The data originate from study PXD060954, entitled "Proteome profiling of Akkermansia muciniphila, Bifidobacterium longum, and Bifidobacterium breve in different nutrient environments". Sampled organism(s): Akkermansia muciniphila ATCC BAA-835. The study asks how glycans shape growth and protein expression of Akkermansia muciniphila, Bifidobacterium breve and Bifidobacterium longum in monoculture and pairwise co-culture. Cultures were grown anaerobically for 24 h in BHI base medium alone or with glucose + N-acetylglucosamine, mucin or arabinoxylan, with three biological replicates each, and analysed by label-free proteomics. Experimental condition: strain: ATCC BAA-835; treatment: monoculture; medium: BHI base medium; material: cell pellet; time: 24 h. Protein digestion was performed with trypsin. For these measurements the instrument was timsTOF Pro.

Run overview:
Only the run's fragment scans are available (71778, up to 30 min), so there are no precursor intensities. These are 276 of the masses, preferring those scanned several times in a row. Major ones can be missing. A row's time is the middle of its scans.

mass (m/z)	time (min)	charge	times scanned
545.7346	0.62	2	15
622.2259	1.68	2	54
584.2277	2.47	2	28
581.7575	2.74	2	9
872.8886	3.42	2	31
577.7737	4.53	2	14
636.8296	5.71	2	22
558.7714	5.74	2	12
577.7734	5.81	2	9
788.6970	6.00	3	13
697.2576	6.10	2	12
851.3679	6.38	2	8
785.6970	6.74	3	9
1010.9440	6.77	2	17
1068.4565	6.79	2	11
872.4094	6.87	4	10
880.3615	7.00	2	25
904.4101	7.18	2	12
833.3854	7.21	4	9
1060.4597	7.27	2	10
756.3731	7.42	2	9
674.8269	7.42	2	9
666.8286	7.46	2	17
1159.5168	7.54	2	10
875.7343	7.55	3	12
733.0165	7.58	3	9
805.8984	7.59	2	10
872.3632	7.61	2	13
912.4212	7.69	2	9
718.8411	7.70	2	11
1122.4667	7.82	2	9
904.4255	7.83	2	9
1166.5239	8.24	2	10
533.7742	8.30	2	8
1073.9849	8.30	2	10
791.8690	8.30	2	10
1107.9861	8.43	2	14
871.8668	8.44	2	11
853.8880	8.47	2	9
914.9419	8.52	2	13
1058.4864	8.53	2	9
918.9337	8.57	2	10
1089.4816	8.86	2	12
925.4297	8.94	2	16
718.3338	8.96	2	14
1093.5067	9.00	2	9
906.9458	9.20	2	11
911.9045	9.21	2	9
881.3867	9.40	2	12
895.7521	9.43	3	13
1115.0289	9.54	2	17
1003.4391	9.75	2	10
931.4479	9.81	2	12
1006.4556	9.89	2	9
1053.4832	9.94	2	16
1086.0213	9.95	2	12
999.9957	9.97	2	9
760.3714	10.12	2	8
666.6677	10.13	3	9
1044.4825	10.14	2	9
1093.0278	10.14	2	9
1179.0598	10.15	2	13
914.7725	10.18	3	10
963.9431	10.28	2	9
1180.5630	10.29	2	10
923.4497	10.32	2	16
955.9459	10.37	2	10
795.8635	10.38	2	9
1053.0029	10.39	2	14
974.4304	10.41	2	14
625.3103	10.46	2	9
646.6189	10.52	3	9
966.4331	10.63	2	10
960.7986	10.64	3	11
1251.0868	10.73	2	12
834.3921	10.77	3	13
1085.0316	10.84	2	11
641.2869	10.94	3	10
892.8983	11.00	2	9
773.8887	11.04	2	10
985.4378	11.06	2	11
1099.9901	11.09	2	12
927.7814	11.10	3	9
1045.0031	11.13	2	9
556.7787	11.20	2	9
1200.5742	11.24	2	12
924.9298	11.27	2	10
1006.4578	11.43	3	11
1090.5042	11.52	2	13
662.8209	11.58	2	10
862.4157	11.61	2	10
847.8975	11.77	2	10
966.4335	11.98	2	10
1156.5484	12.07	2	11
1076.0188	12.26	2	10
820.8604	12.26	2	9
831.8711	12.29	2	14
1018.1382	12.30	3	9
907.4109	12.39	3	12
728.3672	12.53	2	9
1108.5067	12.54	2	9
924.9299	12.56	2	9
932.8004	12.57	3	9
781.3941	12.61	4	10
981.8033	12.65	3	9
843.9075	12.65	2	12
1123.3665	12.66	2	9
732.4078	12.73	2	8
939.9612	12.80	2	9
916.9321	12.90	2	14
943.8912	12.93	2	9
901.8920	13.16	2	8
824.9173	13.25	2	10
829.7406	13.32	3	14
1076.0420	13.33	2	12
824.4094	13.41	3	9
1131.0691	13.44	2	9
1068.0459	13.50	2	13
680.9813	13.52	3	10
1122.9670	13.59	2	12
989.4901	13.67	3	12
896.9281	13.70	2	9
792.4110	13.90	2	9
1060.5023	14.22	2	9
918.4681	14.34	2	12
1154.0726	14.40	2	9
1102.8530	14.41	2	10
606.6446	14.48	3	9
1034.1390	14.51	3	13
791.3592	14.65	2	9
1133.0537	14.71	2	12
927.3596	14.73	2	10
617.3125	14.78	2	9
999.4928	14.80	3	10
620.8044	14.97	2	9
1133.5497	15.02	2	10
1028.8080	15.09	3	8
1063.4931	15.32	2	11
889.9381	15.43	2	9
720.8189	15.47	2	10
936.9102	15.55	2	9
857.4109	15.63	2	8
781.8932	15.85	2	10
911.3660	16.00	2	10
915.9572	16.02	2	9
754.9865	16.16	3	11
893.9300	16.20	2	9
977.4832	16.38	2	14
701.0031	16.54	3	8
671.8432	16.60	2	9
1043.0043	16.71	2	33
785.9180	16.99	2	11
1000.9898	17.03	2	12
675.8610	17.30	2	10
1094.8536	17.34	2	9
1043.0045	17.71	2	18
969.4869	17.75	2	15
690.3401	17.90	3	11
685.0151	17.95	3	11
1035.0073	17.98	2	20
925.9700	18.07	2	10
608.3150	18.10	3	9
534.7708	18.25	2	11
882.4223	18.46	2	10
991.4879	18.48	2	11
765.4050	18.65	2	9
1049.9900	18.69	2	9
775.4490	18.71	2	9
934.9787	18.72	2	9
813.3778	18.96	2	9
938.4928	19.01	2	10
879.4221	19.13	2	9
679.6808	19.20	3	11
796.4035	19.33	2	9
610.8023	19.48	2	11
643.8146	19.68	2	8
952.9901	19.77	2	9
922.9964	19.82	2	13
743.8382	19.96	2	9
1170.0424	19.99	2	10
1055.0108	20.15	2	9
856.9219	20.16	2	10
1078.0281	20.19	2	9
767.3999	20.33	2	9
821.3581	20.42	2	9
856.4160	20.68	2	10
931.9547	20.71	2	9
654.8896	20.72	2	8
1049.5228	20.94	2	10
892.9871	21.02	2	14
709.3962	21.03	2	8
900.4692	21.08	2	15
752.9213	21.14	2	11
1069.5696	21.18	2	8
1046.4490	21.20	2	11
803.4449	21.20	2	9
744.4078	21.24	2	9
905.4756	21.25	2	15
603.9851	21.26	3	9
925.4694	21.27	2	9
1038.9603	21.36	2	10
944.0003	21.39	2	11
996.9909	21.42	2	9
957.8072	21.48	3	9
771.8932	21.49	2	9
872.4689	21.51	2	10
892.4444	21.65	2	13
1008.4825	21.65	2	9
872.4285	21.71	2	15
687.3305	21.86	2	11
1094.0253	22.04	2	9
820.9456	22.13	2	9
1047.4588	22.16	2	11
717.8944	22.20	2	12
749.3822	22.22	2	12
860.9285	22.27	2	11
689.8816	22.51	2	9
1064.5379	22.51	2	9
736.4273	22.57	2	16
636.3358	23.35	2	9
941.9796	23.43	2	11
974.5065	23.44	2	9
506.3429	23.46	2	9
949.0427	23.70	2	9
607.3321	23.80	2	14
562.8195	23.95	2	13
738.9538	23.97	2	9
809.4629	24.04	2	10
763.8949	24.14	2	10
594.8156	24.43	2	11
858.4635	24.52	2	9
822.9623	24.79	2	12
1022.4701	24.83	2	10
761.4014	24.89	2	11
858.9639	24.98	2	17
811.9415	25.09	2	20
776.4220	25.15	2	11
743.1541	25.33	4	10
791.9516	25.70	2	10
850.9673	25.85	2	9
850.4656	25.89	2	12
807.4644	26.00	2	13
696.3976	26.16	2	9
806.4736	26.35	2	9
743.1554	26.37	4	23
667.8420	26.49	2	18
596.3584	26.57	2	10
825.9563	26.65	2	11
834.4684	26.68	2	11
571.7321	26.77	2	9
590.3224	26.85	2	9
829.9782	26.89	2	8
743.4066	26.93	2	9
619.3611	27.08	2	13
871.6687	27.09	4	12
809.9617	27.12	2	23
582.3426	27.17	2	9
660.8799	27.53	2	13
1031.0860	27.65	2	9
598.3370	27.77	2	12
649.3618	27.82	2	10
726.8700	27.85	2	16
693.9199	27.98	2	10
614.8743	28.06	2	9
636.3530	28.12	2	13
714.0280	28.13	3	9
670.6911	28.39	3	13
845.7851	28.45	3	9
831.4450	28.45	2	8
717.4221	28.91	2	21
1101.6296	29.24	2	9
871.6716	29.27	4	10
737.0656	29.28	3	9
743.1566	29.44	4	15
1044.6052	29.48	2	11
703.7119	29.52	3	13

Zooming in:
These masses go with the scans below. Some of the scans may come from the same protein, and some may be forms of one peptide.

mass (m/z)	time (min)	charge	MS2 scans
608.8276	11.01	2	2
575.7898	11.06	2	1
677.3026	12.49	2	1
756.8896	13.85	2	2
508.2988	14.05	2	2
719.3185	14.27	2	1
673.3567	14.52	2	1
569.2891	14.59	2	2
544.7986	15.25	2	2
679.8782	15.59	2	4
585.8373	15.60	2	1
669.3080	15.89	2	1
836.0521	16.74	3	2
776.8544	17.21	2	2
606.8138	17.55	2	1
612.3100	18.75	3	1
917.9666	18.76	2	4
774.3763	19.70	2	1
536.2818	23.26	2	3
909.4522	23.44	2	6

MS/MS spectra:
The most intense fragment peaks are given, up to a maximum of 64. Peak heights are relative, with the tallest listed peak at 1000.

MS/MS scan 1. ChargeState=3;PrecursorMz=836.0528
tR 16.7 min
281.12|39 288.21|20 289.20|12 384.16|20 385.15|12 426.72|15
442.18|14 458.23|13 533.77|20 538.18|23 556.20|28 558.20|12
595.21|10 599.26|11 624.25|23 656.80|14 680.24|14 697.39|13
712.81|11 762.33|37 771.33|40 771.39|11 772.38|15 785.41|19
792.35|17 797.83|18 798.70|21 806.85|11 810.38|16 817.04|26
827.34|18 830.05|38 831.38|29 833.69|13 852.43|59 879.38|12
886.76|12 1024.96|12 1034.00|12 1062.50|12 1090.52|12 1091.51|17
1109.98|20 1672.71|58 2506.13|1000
Annotated peaks: {"y(2)": 288.21, "y(7)": 852.43, "y(7)++": 426.72, "y(9)++": 533.77, "y(22)++": 1090.52, "b(7)": 556.20, "b(24)++": 1109.98, "y(20)-NH3++": 1024.96, "b(7)-H2O": 538.18, "b(8)-H2O": 595.21, "parent-H2O+++": 830.05}
Likeliest peptide: GGPDGGDGGDGGSVILEVDPHTNDLR (prob. 0.60)

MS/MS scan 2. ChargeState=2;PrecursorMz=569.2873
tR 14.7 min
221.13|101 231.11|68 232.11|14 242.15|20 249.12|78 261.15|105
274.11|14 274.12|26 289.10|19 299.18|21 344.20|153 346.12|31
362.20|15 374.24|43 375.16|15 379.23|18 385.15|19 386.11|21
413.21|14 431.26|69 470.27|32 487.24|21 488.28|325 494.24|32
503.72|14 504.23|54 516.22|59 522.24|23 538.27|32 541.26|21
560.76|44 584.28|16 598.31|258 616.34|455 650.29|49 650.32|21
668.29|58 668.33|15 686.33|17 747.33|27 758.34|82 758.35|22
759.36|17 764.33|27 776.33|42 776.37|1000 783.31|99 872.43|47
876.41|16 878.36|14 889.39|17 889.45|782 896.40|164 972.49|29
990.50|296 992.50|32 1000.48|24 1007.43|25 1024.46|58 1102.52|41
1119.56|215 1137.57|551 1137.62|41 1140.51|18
Annotated peaks: {"y(3)": 261.15, "y(4)": 374.24, "y(5)": 431.26, "y(6)": 488.28, "y(7)": 616.34, "y(8)": 776.37, "y(9)": 889.45, "y(10)": 990.50, "b(2)": 249.12, "b(3)": 362.20, "b(4)": 522.24, "b(5)": 650.29, "b(7)": 764.33, "y(9)-NH3": 872.43, "y(10)-H2O": 972.49, "y(10)-NH3++": 487.24, "b(2)-H2O": 231.11, "b(3)-H2O": 344.20, "b(4)-H2O": 504.23, "a(2)": 221.13, "a(4)": 494.24, "parent": 1137.57, "internal-C(+57.02)Q": 289.10, "internal-TLC(+57.02)": 375.16}
Likeliest peptide: FTLC(+57.02)QGGLGGK (prob. 0.50); else FTLC(+57.02)QGGIGGK (prob. 0.50)

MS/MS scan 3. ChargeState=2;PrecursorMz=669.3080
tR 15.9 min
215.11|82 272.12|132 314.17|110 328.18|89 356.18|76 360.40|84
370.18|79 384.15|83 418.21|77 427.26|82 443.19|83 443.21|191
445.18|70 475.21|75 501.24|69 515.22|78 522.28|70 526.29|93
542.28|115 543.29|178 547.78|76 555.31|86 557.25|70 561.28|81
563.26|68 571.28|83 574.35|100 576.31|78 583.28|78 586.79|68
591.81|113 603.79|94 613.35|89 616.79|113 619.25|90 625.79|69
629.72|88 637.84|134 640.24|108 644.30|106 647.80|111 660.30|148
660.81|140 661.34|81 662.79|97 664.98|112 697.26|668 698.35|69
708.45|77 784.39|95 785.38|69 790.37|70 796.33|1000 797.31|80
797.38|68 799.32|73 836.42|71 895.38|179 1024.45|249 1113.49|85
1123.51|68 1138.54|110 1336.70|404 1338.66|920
Annotated peaks: {"y(5)": 640.24, "y(6)": 697.26, "y(7)": 796.33, "y(9)": 1024.45, "y(10)": 1123.51, "b(3)": 314.17, "b(4)": 443.21, "b(5)": 542.28, "parent-H2O++": 660.30, "internal-VGD": 272.12, "internal-VVEV": 427.26}
Likeliest peptide: DVVEVVGDMC(+57.02)SK (prob. 0.99)

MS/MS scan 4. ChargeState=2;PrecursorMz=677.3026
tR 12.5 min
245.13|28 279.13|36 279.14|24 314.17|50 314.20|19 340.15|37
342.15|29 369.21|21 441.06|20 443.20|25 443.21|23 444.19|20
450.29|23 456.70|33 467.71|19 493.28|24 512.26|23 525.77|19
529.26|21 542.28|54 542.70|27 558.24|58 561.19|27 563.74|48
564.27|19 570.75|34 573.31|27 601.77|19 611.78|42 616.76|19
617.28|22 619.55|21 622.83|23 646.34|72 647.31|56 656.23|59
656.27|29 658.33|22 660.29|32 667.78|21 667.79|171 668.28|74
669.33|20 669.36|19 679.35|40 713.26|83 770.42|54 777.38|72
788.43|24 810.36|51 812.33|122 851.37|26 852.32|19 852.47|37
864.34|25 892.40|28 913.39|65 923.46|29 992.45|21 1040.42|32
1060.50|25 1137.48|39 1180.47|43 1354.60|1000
Against scan 3, the neutral mass is about 15.99 Da heavier. Recurring here: scan 3's b(3), b(4) and b(5). Moved by the same mass: that scan's y(5) to 656.23, y(6) to 713.26, y(7) to 812.33, y(9) to 1040.42.
Annotated peaks: {"y(5)": 656.23, "y(6)": 713.26, "y(7)": 812.33, "y(9)": 1040.42, "b(3)": 314.17, "b(4)": 443.21, "b(5)": 542.28}
Likeliest peptide: DVVEVVGDM(+15.99)C(+57.02)SK (prob. 0.90)

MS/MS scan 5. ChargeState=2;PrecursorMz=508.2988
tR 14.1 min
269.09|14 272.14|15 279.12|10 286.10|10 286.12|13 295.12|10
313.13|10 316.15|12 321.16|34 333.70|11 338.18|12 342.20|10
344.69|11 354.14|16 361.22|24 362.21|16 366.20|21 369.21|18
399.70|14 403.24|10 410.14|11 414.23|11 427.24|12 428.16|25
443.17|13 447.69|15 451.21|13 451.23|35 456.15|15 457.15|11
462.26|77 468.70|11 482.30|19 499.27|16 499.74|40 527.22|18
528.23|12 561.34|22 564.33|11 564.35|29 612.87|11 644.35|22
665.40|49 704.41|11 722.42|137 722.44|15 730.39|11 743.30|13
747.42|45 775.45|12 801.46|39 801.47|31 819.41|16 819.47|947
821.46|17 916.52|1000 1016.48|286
Annotated peaks: {"y(2)": 338.18, "y(4)": 564.35, "y(5)": 665.40, "y(6)": 722.42, "y(7)": 819.47, "y(8)": 916.52, "y(6)-H2O": 704.41, "y(7)-H2O": 801.46, "internal-PGTI": 369.21, "internal-PGTII": 482.30}
Likeliest peptide: VPPGTIIYR (prob. 0.99)

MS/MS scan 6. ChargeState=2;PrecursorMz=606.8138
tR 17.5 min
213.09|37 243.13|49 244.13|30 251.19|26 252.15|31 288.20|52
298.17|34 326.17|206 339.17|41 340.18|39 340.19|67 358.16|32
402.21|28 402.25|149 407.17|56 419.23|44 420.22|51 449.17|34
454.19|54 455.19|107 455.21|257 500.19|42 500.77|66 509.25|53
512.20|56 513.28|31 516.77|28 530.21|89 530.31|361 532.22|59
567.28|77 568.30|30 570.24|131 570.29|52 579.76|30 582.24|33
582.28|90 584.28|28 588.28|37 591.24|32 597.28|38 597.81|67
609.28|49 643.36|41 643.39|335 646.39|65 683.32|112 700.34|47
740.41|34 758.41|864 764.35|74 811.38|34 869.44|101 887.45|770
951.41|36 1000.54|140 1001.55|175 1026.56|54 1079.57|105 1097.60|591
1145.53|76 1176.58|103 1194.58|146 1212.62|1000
Annotated peaks: {"y(2)": 288.20, "y(3)": 402.25, "y(4)": 530.31, "y(5)": 643.39, "y(6)": 758.41, "y(7)": 887.45, "y(8)": 1000.54, "y(8)++": 500.77, "y(9)": 1097.60, "b(2)": 213.09, "b(3)": 326.17, "b(4)": 455.21, "b(5)": 570.24, "b(6)": 683.32, "b(7)": 811.38, "y(4)-NH3": 513.28, "y(6)-H2O": 740.41, "y(7)-H2O": 869.44, "y(9)-H2O": 1079.57, "a(3)": 298.17, "parent-H2O++": 597.81, "parent": 1212.62, "internal-IE": 243.13, "internal-PIE": 340.19, "internal-PIEDL": 568.30, "y(8) iso1": 1001.55}
Likeliest peptide: DPIEDLQNLR (prob. 0.99)

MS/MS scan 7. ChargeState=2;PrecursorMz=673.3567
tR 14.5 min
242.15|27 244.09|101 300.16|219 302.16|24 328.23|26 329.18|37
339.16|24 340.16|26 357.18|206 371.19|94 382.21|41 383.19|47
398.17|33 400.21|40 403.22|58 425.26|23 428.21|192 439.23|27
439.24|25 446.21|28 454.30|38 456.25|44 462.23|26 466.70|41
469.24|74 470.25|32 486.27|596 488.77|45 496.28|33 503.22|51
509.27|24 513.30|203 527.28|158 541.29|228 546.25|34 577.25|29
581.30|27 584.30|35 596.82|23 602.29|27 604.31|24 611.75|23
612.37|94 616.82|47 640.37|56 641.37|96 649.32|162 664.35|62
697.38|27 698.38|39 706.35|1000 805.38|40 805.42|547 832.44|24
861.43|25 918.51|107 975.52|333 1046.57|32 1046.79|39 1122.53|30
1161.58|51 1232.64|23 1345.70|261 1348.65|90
Annotated peaks: {"y(5)": 486.27, "y(6)": 649.32, "y(7)": 706.35, "y(8)": 805.42, "y(8)++": 403.22, "y(9)": 918.51, "y(10)": 975.52, "y(11)": 1046.57, "y(12)": 1161.58, "y(12)++": 581.30, "y(13)": 1232.64, "y(13)++": 616.82, "b(3)": 300.16, "b(4)": 371.19, "b(5)": 428.21, "b(6)": 541.29, "b(7)": 640.37, "b(8)": 697.38, "y(5)-NH3": 469.24, "a(6)": 513.30, "a(7)": 612.37, "parent-H2O++": 664.35, "parent": 1345.70, "internal-AGL": 242.15, "internal-DAG": 244.09, "internal-PNAG": 340.16, "internal-DAGL": 357.18}
Likeliest peptide: IADAGLVGYPNAGK (prob. 0.99)

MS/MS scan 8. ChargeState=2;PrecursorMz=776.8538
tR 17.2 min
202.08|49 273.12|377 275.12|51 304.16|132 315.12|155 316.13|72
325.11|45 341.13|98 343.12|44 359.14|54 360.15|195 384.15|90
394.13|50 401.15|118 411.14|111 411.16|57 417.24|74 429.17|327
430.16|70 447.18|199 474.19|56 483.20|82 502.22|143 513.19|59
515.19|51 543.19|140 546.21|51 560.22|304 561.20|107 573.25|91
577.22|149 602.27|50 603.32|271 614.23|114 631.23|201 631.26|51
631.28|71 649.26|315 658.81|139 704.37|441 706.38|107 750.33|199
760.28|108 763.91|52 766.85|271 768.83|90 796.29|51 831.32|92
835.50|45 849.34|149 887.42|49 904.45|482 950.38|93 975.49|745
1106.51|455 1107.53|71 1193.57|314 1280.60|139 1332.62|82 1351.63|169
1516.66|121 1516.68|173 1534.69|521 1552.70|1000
Annotated peaks: {"y(2)": 304.16, "y(3)": 417.24, "y(4)": 603.32, "y(5)": 704.37, "y(7)": 904.45, "y(8)": 975.49, "y(9)": 1106.51, "y(10)": 1193.57, "y(11)": 1280.60, "y(12)": 1351.63, "b(3)": 273.12, "b(4)": 360.15, "b(5)": 447.18, "b(7)": 649.26, "b(9)": 849.34, "b(10)": 950.38, "y(7)-NH3": 887.42, "b(4)-NH3": 343.12, "b(5)-H2O": 429.17, "b(5)-NH3": 430.16, "b(6)-H2O": 560.22, "b(6)-NH3": 561.20, "b(7)-H2O": 631.26, "b(9)-H2O": 831.32, "parent": 1552.70}
Likeliest peptide: SNASSMAEATWLER (prob. 0.99)

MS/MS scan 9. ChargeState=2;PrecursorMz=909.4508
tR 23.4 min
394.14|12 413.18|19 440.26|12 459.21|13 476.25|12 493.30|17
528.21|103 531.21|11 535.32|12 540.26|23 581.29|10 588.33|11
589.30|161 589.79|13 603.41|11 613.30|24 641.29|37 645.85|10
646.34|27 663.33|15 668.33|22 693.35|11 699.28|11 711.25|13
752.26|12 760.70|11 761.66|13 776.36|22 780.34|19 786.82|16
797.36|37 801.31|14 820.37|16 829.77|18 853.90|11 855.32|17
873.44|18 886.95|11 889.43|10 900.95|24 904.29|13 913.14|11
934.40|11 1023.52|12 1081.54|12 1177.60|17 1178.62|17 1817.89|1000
Annotated peaks: {"y(4)": 540.26, "y(6)": 668.33, "y(7)": 797.36, "y(9)": 1023.52, "y(11)": 1177.60, "y(11)++": 589.30, "y(12)++": 645.85, "b(4)": 413.18, "b(5)": 528.21, "b(6)": 641.29, "y(7)-NH3": 780.34, "a(6)": 613.30, "parent-NH3++": 900.95, "parent": 1817.89}
Likeliest peptide: C(+39.99)VVADIPGIIEGAHNNR (prob. 0.35)

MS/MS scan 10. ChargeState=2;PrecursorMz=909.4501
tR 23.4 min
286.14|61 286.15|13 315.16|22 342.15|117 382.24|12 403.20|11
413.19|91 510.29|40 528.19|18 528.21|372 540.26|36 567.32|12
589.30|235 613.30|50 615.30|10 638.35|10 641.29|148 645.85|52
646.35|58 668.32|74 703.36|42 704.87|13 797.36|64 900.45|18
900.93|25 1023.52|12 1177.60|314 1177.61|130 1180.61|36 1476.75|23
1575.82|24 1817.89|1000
Annotated peaks: {"y(3)": 403.20, "y(4)": 540.26, "y(6)": 668.32, "y(7)": 797.36, "y(9)": 1023.52, "y(11)": 1177.61, "y(11)++": 589.30, "y(12)++": 645.85, "y(13)++": 703.36, "y(14)": 1476.75, "y(15)": 1575.82, "b(3)": 342.15, "b(4)": 413.19, "b(5)": 528.21, "b(6)": 641.29, "a(6)": 613.30, "parent-H2O++": 900.45, "parent-NH3++": 900.93, "parent": 1817.89, "internal-PGIIE": 510.29, "y(12)++ iso1": 646.35}
Likeliest peptide: C(+39.99)VVADIPGIIEGAHNNR (prob. 0.75)

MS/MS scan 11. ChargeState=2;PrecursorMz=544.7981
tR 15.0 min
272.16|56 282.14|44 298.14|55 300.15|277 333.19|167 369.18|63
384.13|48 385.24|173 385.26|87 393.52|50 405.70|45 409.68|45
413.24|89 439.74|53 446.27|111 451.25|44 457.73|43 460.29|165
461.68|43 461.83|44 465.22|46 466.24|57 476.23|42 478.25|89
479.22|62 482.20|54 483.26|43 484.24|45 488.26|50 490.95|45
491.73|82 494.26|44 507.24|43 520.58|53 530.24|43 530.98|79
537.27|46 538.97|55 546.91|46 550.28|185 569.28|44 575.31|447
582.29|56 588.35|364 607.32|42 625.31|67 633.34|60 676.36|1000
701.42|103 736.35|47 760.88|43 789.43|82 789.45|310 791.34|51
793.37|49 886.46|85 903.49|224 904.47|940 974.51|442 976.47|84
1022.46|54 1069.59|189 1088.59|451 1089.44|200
Annotated peaks: {"y(3)": 333.19, "y(4)": 446.27, "y(5)": 575.31, "y(6)": 676.36, "y(7)": 789.45, "y(8)": 904.47, "y(9)++": 488.26, "b(3)": 300.15, "b(4)": 413.24, "y(8)-H2O": 886.46, "b(3)-H2O": 282.14, "b(6)-H2O": 625.31, "a(3)": 272.16, "a(4)": 385.24, "parent": 1088.59}
Likeliest peptide: IADLTEIGTR (prob. 0.99)

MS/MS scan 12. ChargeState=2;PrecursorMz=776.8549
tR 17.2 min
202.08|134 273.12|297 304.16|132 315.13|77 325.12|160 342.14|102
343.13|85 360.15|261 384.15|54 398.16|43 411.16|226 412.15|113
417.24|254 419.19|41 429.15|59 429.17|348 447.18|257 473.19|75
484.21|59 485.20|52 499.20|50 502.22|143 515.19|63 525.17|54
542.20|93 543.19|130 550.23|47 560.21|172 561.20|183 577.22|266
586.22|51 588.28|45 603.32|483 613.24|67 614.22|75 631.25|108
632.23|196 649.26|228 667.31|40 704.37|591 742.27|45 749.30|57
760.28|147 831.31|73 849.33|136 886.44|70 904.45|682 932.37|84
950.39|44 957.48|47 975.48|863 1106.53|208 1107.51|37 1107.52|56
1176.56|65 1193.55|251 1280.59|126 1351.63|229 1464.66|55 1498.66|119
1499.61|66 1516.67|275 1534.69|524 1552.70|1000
Same precursor as scan 8 and at about the same time. Shared peaks include scan 8's y(4), y(5), y(7), y(8), y(9), y(10), y(11) and y(12).
Annotated peaks: {"y(2)": 304.16, "y(3)": 417.24, "y(4)": 603.32, "y(5)": 704.37, "y(7)": 904.45, "y(8)": 975.48, "y(9)": 1106.53, "y(10)": 1193.55, "y(11)": 1280.59, "y(12)": 1351.63, "b(2)": 202.08, "b(3)": 273.12, "b(4)": 360.15, "b(5)": 447.18, "b(7)": 649.26, "b(9)": 849.33, "b(10)": 950.39, "y(7)-H2O": 886.44, "y(8)-H2O": 957.48, "y(10)-H2O++": 588.28, "y(12)-H2O++": 667.31, "b(4)-H2O": 342.14, "b(4)-NH3": 343.13, "b(5)-H2O": 429.17, "b(6)-H2O": 560.21, "b(6)-NH3": 561.20, "b(7)-H2O": 631.25, "b(7)-NH3": 632.23, "b(10)-H2O": 932.37, "a(5)": 419.19, "parent": 1552.70}
Likeliest peptide: SNASSMAEATWLER (prob. 0.99)

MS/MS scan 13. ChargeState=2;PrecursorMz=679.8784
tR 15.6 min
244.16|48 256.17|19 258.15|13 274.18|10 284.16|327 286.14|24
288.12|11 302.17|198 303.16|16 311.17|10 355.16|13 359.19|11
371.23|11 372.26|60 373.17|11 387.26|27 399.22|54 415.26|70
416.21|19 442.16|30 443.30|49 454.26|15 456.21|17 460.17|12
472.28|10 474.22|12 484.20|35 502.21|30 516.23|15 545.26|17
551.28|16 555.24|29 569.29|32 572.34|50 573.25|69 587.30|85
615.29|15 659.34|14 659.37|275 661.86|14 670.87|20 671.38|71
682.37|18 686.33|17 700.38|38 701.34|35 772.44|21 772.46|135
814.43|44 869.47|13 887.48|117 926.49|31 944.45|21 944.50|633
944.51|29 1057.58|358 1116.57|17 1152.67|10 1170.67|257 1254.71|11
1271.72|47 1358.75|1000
Annotated peaks: {"y(2)": 244.16, "y(3)": 372.26, "y(4)": 443.30, "y(5)": 572.34, "y(6)": 659.37, "y(7)": 772.46, "y(8)": 887.48, "y(9)": 944.50, "y(10)": 1057.58, "y(11)": 1170.67, "y(12)": 1271.72, "b(3)": 302.17, "b(4)": 415.26, "b(5)": 472.28, "b(6)": 587.30, "b(7)": 700.38, "y(8)-H2O": 869.47, "y(9)-H2O": 926.49, "y(11)-H2O": 1152.67, "b(3)-H2O": 284.16, "b(5)-H2O": 454.26, "b(6)-H2O": 569.29, "b(7)-H2O": 682.37, "a(3)": 274.18, "a(4)": 387.26, "parent-H2O++": 670.87, "parent": 1358.75, "internal-LGD": 286.14, "internal-SEA": 288.12, "internal-GDIS": 373.17, "internal-LLGD": 399.22, "internal-SEAK": 416.21}
Likeliest peptide: STLLGDISEAKPK (prob. 0.99)

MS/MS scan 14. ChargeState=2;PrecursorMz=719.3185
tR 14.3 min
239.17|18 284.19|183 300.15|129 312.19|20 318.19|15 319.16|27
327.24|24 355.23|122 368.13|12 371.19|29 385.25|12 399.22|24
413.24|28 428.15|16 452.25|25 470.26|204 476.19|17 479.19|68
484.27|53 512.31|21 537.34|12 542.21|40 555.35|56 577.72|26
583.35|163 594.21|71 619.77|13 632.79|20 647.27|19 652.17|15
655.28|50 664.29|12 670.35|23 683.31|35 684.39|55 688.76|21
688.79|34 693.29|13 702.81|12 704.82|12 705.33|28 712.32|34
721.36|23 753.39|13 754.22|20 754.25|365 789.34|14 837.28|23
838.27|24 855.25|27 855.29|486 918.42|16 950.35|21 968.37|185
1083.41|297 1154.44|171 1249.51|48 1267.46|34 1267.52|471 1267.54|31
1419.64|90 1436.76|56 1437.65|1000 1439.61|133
Annotated peaks: {"y(3)": 319.16, "y(4)": 479.19, "y(5)": 594.21, "y(6)": 754.25, "y(7)": 855.29, "y(7)++": 428.15, "y(8)": 968.37, "y(9)": 1083.41, "y(9)++": 542.21, "y(10)": 1154.44, "y(10)++": 577.72, "y(11)": 1267.52, "b(3)": 284.19, "b(4)": 355.23, "b(5)": 470.26, "b(6)": 583.35, "b(7)": 684.39, "y(7)-H2O": 837.28, "y(7)-NH3": 838.27, "y(11)-H2O": 1249.51, "b(5)-H2O": 452.25, "a(6)": 555.35, "internal-LAD": 300.15, "internal-VLAD": 399.22, "internal-LADI": 413.24}
Likeliest peptide: AVLADITC(+57.02)DC(+57.02)DGK (prob. 0.99)

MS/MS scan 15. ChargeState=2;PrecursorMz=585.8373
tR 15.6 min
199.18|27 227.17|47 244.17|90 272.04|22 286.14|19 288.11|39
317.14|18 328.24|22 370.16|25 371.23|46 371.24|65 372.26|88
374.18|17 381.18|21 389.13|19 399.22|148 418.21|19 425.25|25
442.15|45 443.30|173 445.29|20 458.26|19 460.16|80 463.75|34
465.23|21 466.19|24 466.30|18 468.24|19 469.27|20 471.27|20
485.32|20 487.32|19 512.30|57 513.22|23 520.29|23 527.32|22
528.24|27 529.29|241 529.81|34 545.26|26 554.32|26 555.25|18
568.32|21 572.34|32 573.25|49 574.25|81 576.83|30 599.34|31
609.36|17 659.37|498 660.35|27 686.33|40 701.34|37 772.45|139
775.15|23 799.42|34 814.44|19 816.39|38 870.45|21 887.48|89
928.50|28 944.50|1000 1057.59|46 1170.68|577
Compared with scan 13, the neutral mass is about 188.08 Da lighter. The peaks in common include scan 13's y(3), y(4), y(5), y(6), y(7), y(8), y(9) and y(10). Shifted by that mass: scan 13's b(4) to 227.17 (b(2) here), b(6) to 399.22 (b(4) here), b(7) to 512.30 (b(5) here).
Annotated peaks: {"y(2)": 244.17, "y(3)": 372.26, "y(4)": 443.30, "y(5)": 572.34, "y(6)": 659.37, "y(7)": 772.45, "y(8)": 887.48, "y(9)": 944.50, "y(10)": 1057.59, "y(10)++": 529.29, "b(2)": 227.17, "b(4)": 399.22, "b(5)": 512.30, "b(6)": 599.34, "b(8)": 799.42, "y(5)-H2O": 554.32, "y(8)-NH3": 870.45, "y(9)-H2O++": 463.75, "y(10)-H2O++": 520.29, "a(2)": 199.18, "a(4)": 371.23, "parent-H2O++": 576.83, "parent": 1170.68, "internal-LGD": 286.14}
Likeliest peptide: LLGDISEAKPK (prob. 0.99)

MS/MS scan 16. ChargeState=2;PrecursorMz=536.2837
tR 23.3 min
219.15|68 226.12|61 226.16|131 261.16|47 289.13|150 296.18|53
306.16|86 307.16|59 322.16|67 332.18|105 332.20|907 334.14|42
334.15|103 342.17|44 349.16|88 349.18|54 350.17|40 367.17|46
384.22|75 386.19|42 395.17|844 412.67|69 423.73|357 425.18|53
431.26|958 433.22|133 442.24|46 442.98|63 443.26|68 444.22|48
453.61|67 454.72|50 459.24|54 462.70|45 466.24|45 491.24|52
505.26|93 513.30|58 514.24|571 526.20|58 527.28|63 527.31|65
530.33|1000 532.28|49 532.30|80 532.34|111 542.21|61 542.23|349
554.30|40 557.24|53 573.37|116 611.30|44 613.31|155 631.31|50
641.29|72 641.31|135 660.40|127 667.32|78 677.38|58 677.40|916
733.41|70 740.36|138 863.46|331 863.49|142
Annotated peaks: {"y(2)": 261.16, "y(3)": 332.20, "y(4)": 431.26, "y(5)": 530.33, "y(6)": 677.40, "y(7)": 863.49, "b(3)": 395.17, "b(4)": 542.23, "b(5)": 641.31, "b(6)": 740.36, "y(5)-NH3": 513.30, "y(7)-NH3++": 423.73, "a(3)": 367.17, "a(4)": 514.24, "a(5)": 613.31, "parent-H2O++": 527.28, "internal-WF-CO": 306.16, "internal-WF": 334.15, "internal-VVAN": 384.22, "internal-WFV": 433.22}
Likeliest peptide: (-17.03)-QPWFVVANK (prob. 0.99)

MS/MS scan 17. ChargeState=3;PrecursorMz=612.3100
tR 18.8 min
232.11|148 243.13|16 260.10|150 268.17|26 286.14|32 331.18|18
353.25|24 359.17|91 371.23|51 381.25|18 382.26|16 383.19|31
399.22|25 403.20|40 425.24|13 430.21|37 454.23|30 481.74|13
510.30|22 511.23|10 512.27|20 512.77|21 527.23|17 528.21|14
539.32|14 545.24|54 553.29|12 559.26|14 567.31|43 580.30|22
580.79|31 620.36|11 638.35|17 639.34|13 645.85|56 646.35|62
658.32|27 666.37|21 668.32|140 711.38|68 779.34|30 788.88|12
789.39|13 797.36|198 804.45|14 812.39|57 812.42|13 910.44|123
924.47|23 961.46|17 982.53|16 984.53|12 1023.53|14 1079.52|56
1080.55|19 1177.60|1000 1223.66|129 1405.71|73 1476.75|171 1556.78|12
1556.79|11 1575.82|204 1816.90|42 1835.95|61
Annotated peaks: {"y(3)": 403.20, "y(6)": 668.32, "y(7)": 797.36, "y(8)": 910.44, "y(9)": 1023.53, "y(9)++": 512.27, "y(10)": 1080.55, "y(11)": 1177.60, "y(12)++": 645.85, "y(13)": 1405.71, "y(14)": 1476.75, "y(15)": 1575.82, "b(2)": 260.10, "b(3)": 359.17, "b(4)": 430.21, "b(5)": 545.24, "b(6)": 658.32, "b(8)": 812.39, "y(11)-H2O++": 580.30, "y(11)-NH3++": 580.79, "b(5)-H2O": 527.23, "a(2)": 232.11, "a(3)": 331.18, "internal-IE": 243.13, "internal-VAD": 286.14, "internal-IPGI": 381.25, "internal-DIPG": 383.19, "internal-VADI": 399.22, "internal-PGIIEG": 567.31, "y(12)++ iso1": 646.35}
Likeliest peptide: C(+57.02)VVADIPGIIEGAHNNR (prob. 0.99)

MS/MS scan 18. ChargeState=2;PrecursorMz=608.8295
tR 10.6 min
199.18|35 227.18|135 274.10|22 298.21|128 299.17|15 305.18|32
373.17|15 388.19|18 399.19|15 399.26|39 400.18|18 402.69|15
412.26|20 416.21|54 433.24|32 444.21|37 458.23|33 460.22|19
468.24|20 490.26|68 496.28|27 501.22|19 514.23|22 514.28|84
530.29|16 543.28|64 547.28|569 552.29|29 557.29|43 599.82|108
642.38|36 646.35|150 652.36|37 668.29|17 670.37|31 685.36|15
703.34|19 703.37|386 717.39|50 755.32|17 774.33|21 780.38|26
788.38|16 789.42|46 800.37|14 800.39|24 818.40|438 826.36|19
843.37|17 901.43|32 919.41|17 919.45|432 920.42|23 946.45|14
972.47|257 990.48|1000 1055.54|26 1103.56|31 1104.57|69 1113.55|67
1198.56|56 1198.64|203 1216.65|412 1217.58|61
Annotated peaks: {"y(3)": 305.18, "y(4)": 433.24, "y(5)": 490.26, "y(6)": 547.28, "y(7)": 646.35, "y(8)": 703.37, "y(9)": 818.40, "y(10)": 919.45, "y(10)++": 460.22, "y(11)": 990.48, "y(12)": 1103.56, "y(12)++": 552.29, "b(2)": 227.18, "b(3)": 298.21, "b(4)": 399.26, "b(5)": 514.28, "b(7)": 670.37, "y(4)-NH3": 416.21, "y(8)-H2O": 685.36, "y(9)-H2O": 800.39, "y(10)-H2O": 901.43, "y(11)-H2O": 972.47, "y(12)-H2O++": 543.28, "b(5)-H2O": 496.28, "b(7)-H2O": 652.36, "a(2)": 199.18, "a(7)": 642.38, "parent-H2O++": 599.82, "parent": 1216.65, "internal-TDG": 274.10}
Likeliest peptide: LIATDGVGGQSAK (prob. 0.99)

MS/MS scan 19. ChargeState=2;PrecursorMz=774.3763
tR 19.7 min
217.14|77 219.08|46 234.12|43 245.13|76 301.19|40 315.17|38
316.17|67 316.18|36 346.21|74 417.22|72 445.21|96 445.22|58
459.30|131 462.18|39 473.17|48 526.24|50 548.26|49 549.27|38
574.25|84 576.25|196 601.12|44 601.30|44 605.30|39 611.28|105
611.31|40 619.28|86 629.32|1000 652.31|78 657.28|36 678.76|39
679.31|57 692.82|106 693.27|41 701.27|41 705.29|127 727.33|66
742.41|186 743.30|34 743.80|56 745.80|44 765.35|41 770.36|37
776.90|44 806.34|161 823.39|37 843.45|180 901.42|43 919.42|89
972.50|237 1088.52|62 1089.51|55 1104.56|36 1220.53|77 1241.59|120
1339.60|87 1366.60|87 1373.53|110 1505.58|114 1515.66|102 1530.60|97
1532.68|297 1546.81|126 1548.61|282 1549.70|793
Annotated peaks: {"y(5)": 629.32, "y(6)": 742.41, "y(7)": 843.45, "y(8)": 972.50, "y(11)++": 652.31, "b(2)": 245.13, "b(3)": 316.17, "b(4)": 445.21, "b(5)": 576.25, "b(6)": 705.29, "b(7)": 806.34, "b(8)": 919.42, "y(5)-H2O": 611.31, "b(8)-H2O": 901.42, "a(2)": 217.14, "a(5)": 548.26}
Likeliest peptide: MLAEMETIPEDLR (prob. 0.99)

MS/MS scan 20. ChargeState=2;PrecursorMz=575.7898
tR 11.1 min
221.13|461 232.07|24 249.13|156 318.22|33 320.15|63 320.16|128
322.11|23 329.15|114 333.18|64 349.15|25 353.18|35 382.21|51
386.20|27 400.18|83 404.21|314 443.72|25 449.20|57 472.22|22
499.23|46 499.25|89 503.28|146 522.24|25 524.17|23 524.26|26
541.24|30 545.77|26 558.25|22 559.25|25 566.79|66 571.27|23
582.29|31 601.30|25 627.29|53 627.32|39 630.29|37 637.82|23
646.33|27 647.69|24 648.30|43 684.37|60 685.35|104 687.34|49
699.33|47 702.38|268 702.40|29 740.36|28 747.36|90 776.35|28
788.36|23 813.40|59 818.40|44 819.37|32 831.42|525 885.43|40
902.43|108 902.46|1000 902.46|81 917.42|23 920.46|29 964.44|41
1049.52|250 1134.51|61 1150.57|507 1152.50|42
Annotated peaks: {"y(3)": 333.18, "y(4)": 404.21, "y(5)": 503.28, "y(7)": 702.38, "y(8)": 831.42, "y(9)": 902.46, "y(10)": 1049.52, "b(2)": 249.13, "b(3)": 320.16, "b(4)": 449.20, "b(6)": 648.30, "b(7)": 747.36, "b(8)": 818.40, "y(4)-H2O": 386.20, "y(7)-H2O": 684.37, "y(7)-NH3": 685.35, "y(8)-H2O": 813.40, "y(9)-NH3": 885.43, "b(5)-H2O": 559.25, "b(6)-H2O": 630.29, "a(2)": 221.13, "parent-H2O++": 566.79, "parent": 1150.57, "internal-AEQ": 329.15, "internal-AEQA": 400.18}
Likeliest peptide: TFAEQAVAEGK (prob. 0.99)

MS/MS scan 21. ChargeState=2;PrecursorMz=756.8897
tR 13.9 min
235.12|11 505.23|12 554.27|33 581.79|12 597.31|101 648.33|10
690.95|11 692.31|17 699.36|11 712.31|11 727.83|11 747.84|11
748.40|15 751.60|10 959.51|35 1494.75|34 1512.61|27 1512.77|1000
Annotated peaks: {"y(6)": 648.33, "y(9)": 959.51, "y(11)++": 597.31, "b(5)": 554.27, "parent-NH3++": 748.40, "parent": 1512.77}
Likeliest peptide: YGVPHPTLVTESGR (prob. 0.60)

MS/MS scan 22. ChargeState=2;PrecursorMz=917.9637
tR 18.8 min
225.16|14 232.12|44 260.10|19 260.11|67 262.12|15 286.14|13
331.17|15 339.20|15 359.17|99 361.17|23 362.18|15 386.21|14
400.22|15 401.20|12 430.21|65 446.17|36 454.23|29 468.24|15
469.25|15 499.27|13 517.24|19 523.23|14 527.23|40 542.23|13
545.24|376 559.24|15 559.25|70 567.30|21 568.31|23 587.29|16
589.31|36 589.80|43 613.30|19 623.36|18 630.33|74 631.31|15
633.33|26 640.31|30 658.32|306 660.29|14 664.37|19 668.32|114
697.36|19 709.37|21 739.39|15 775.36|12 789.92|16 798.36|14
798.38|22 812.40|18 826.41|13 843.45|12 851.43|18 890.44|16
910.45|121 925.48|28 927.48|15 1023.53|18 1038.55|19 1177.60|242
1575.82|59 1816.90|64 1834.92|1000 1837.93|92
The same neutral mass as scan 17, in a different charge state and at about the same time. Recurring here: that scan's b(5), b(6), b(8), y(6), y(8), y(9), y(11) and y(15).
Annotated peaks: {"y(6)": 668.32, "y(8)": 910.45, "y(9)": 1023.53, "y(11)": 1177.60, "y(11)++": 589.31, "y(15)": 1575.82, "b(2)": 260.11, "b(3)": 359.17, "b(4)": 430.21, "b(5)": 545.24, "b(6)": 658.32, "b(8)": 812.40, "b(9)": 925.48, "b(10)": 1038.55, "y(4)-NH3": 523.23, "b(5)-H2O": 527.23, "b(6)-H2O": 640.31, "a(2)": 232.12, "a(3)": 331.17, "a(5)": 517.24, "a(6)": 630.33, "parent": 1834.92, "internal-VAD": 286.14}
Likeliest peptide: C(+57.02)VVADIPGIIEGAHNNR (prob. 0.99)

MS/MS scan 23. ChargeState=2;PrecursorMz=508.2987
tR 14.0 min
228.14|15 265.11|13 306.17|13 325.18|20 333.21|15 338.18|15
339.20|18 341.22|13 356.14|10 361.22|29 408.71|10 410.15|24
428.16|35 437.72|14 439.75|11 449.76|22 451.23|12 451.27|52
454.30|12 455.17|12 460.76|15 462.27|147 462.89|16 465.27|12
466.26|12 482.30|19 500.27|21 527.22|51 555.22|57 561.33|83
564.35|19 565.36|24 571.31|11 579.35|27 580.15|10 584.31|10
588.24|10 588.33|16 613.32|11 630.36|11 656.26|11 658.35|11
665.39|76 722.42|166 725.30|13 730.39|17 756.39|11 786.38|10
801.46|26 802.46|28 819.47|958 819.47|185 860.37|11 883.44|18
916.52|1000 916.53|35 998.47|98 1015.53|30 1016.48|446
The same precursor as scan 5 and at about the same time. Recurring here: that scan's y(2), y(4), y(5), y(6), y(7) and y(8).
Annotated peaks: {"y(2)": 338.18, "y(3)": 451.27, "y(4)": 564.35, "y(5)": 665.39, "y(5)++": 333.21, "y(6)": 722.42, "y(7)": 819.47, "y(8)": 916.52, "y(7)-H2O": 801.46, "y(7)-NH3": 802.46, "y(8)-H2O++": 449.76, "internal-PGTII": 482.30, "internal-PPGTII": 579.35}
Likeliest peptide: VPPGTIIYR (prob. 0.99)

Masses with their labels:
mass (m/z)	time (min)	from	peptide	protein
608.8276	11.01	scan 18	LIATDGVGGQSAK	obg
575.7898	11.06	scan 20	TFAEQAVAEGK	speA
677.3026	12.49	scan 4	DVVEVVGDM(+15.99)C(+57.02)SK	speA
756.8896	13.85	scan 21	YGVPHPTLVTESGR (uncertain)	speA, if the peptide is right
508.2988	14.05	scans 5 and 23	VPPGTIIYR	obg
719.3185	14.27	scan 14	AVLADITC(+57.02)DC(+57.02)DGK	speA
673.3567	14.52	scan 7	IADAGLVGYPNAGK	obg
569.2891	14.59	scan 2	FTLC(+57.02)QGGLGGK (I or L uncertain)	obg
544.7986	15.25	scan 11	IADLTEIGTR	obg
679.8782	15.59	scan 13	STLLGDISEAKPK	obg
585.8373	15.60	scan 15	LLGDISEAKPK	obg
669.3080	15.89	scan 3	DVVEVVGDMC(+57.02)SK	speA
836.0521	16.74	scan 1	GGPDGGDGGDGGSVILEVDPHTNDLR (uncertain)	obg, if the peptide is right
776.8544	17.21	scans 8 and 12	SNASSMAEATWLER	obg
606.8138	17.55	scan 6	DPIEDLQNLR	obg
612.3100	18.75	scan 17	C(+57.02)VVADIPGIIEGAHNNR	obg
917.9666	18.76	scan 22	C(+57.02)VVADIPGIIEGAHNNR	obg
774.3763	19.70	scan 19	MLAEMETIPEDLR	speA
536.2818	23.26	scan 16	(-17.03)-QPWFVVANK	obg
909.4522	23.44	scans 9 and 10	C(+39.99)VVADIPGIIEGAHNNR (uncertain)	obg, if the peptide is right

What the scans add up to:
- Scans 2, 5, 6, 7, 8, 11, 12, 13, 15, 16, 17, 18, 22 and 23: 11 peptides of GTPase Obg (obg, B2UQ30). These scans cover residues 64-76, 89-111, 121-141, 175-201, 225-241, 270-279 and 292-300 of its 350 residues. Scans 1, 9 and 10 may belong here too.
- Scans 3, 4, 14, 19 and 20: 4 peptides of Biosynthetic arginine decarboxylase (speA, B2UM33). These scans cover residues 326-337, 447-459, 505-517 and 610-620 of its 645 residues. Scan 21 may belong here too.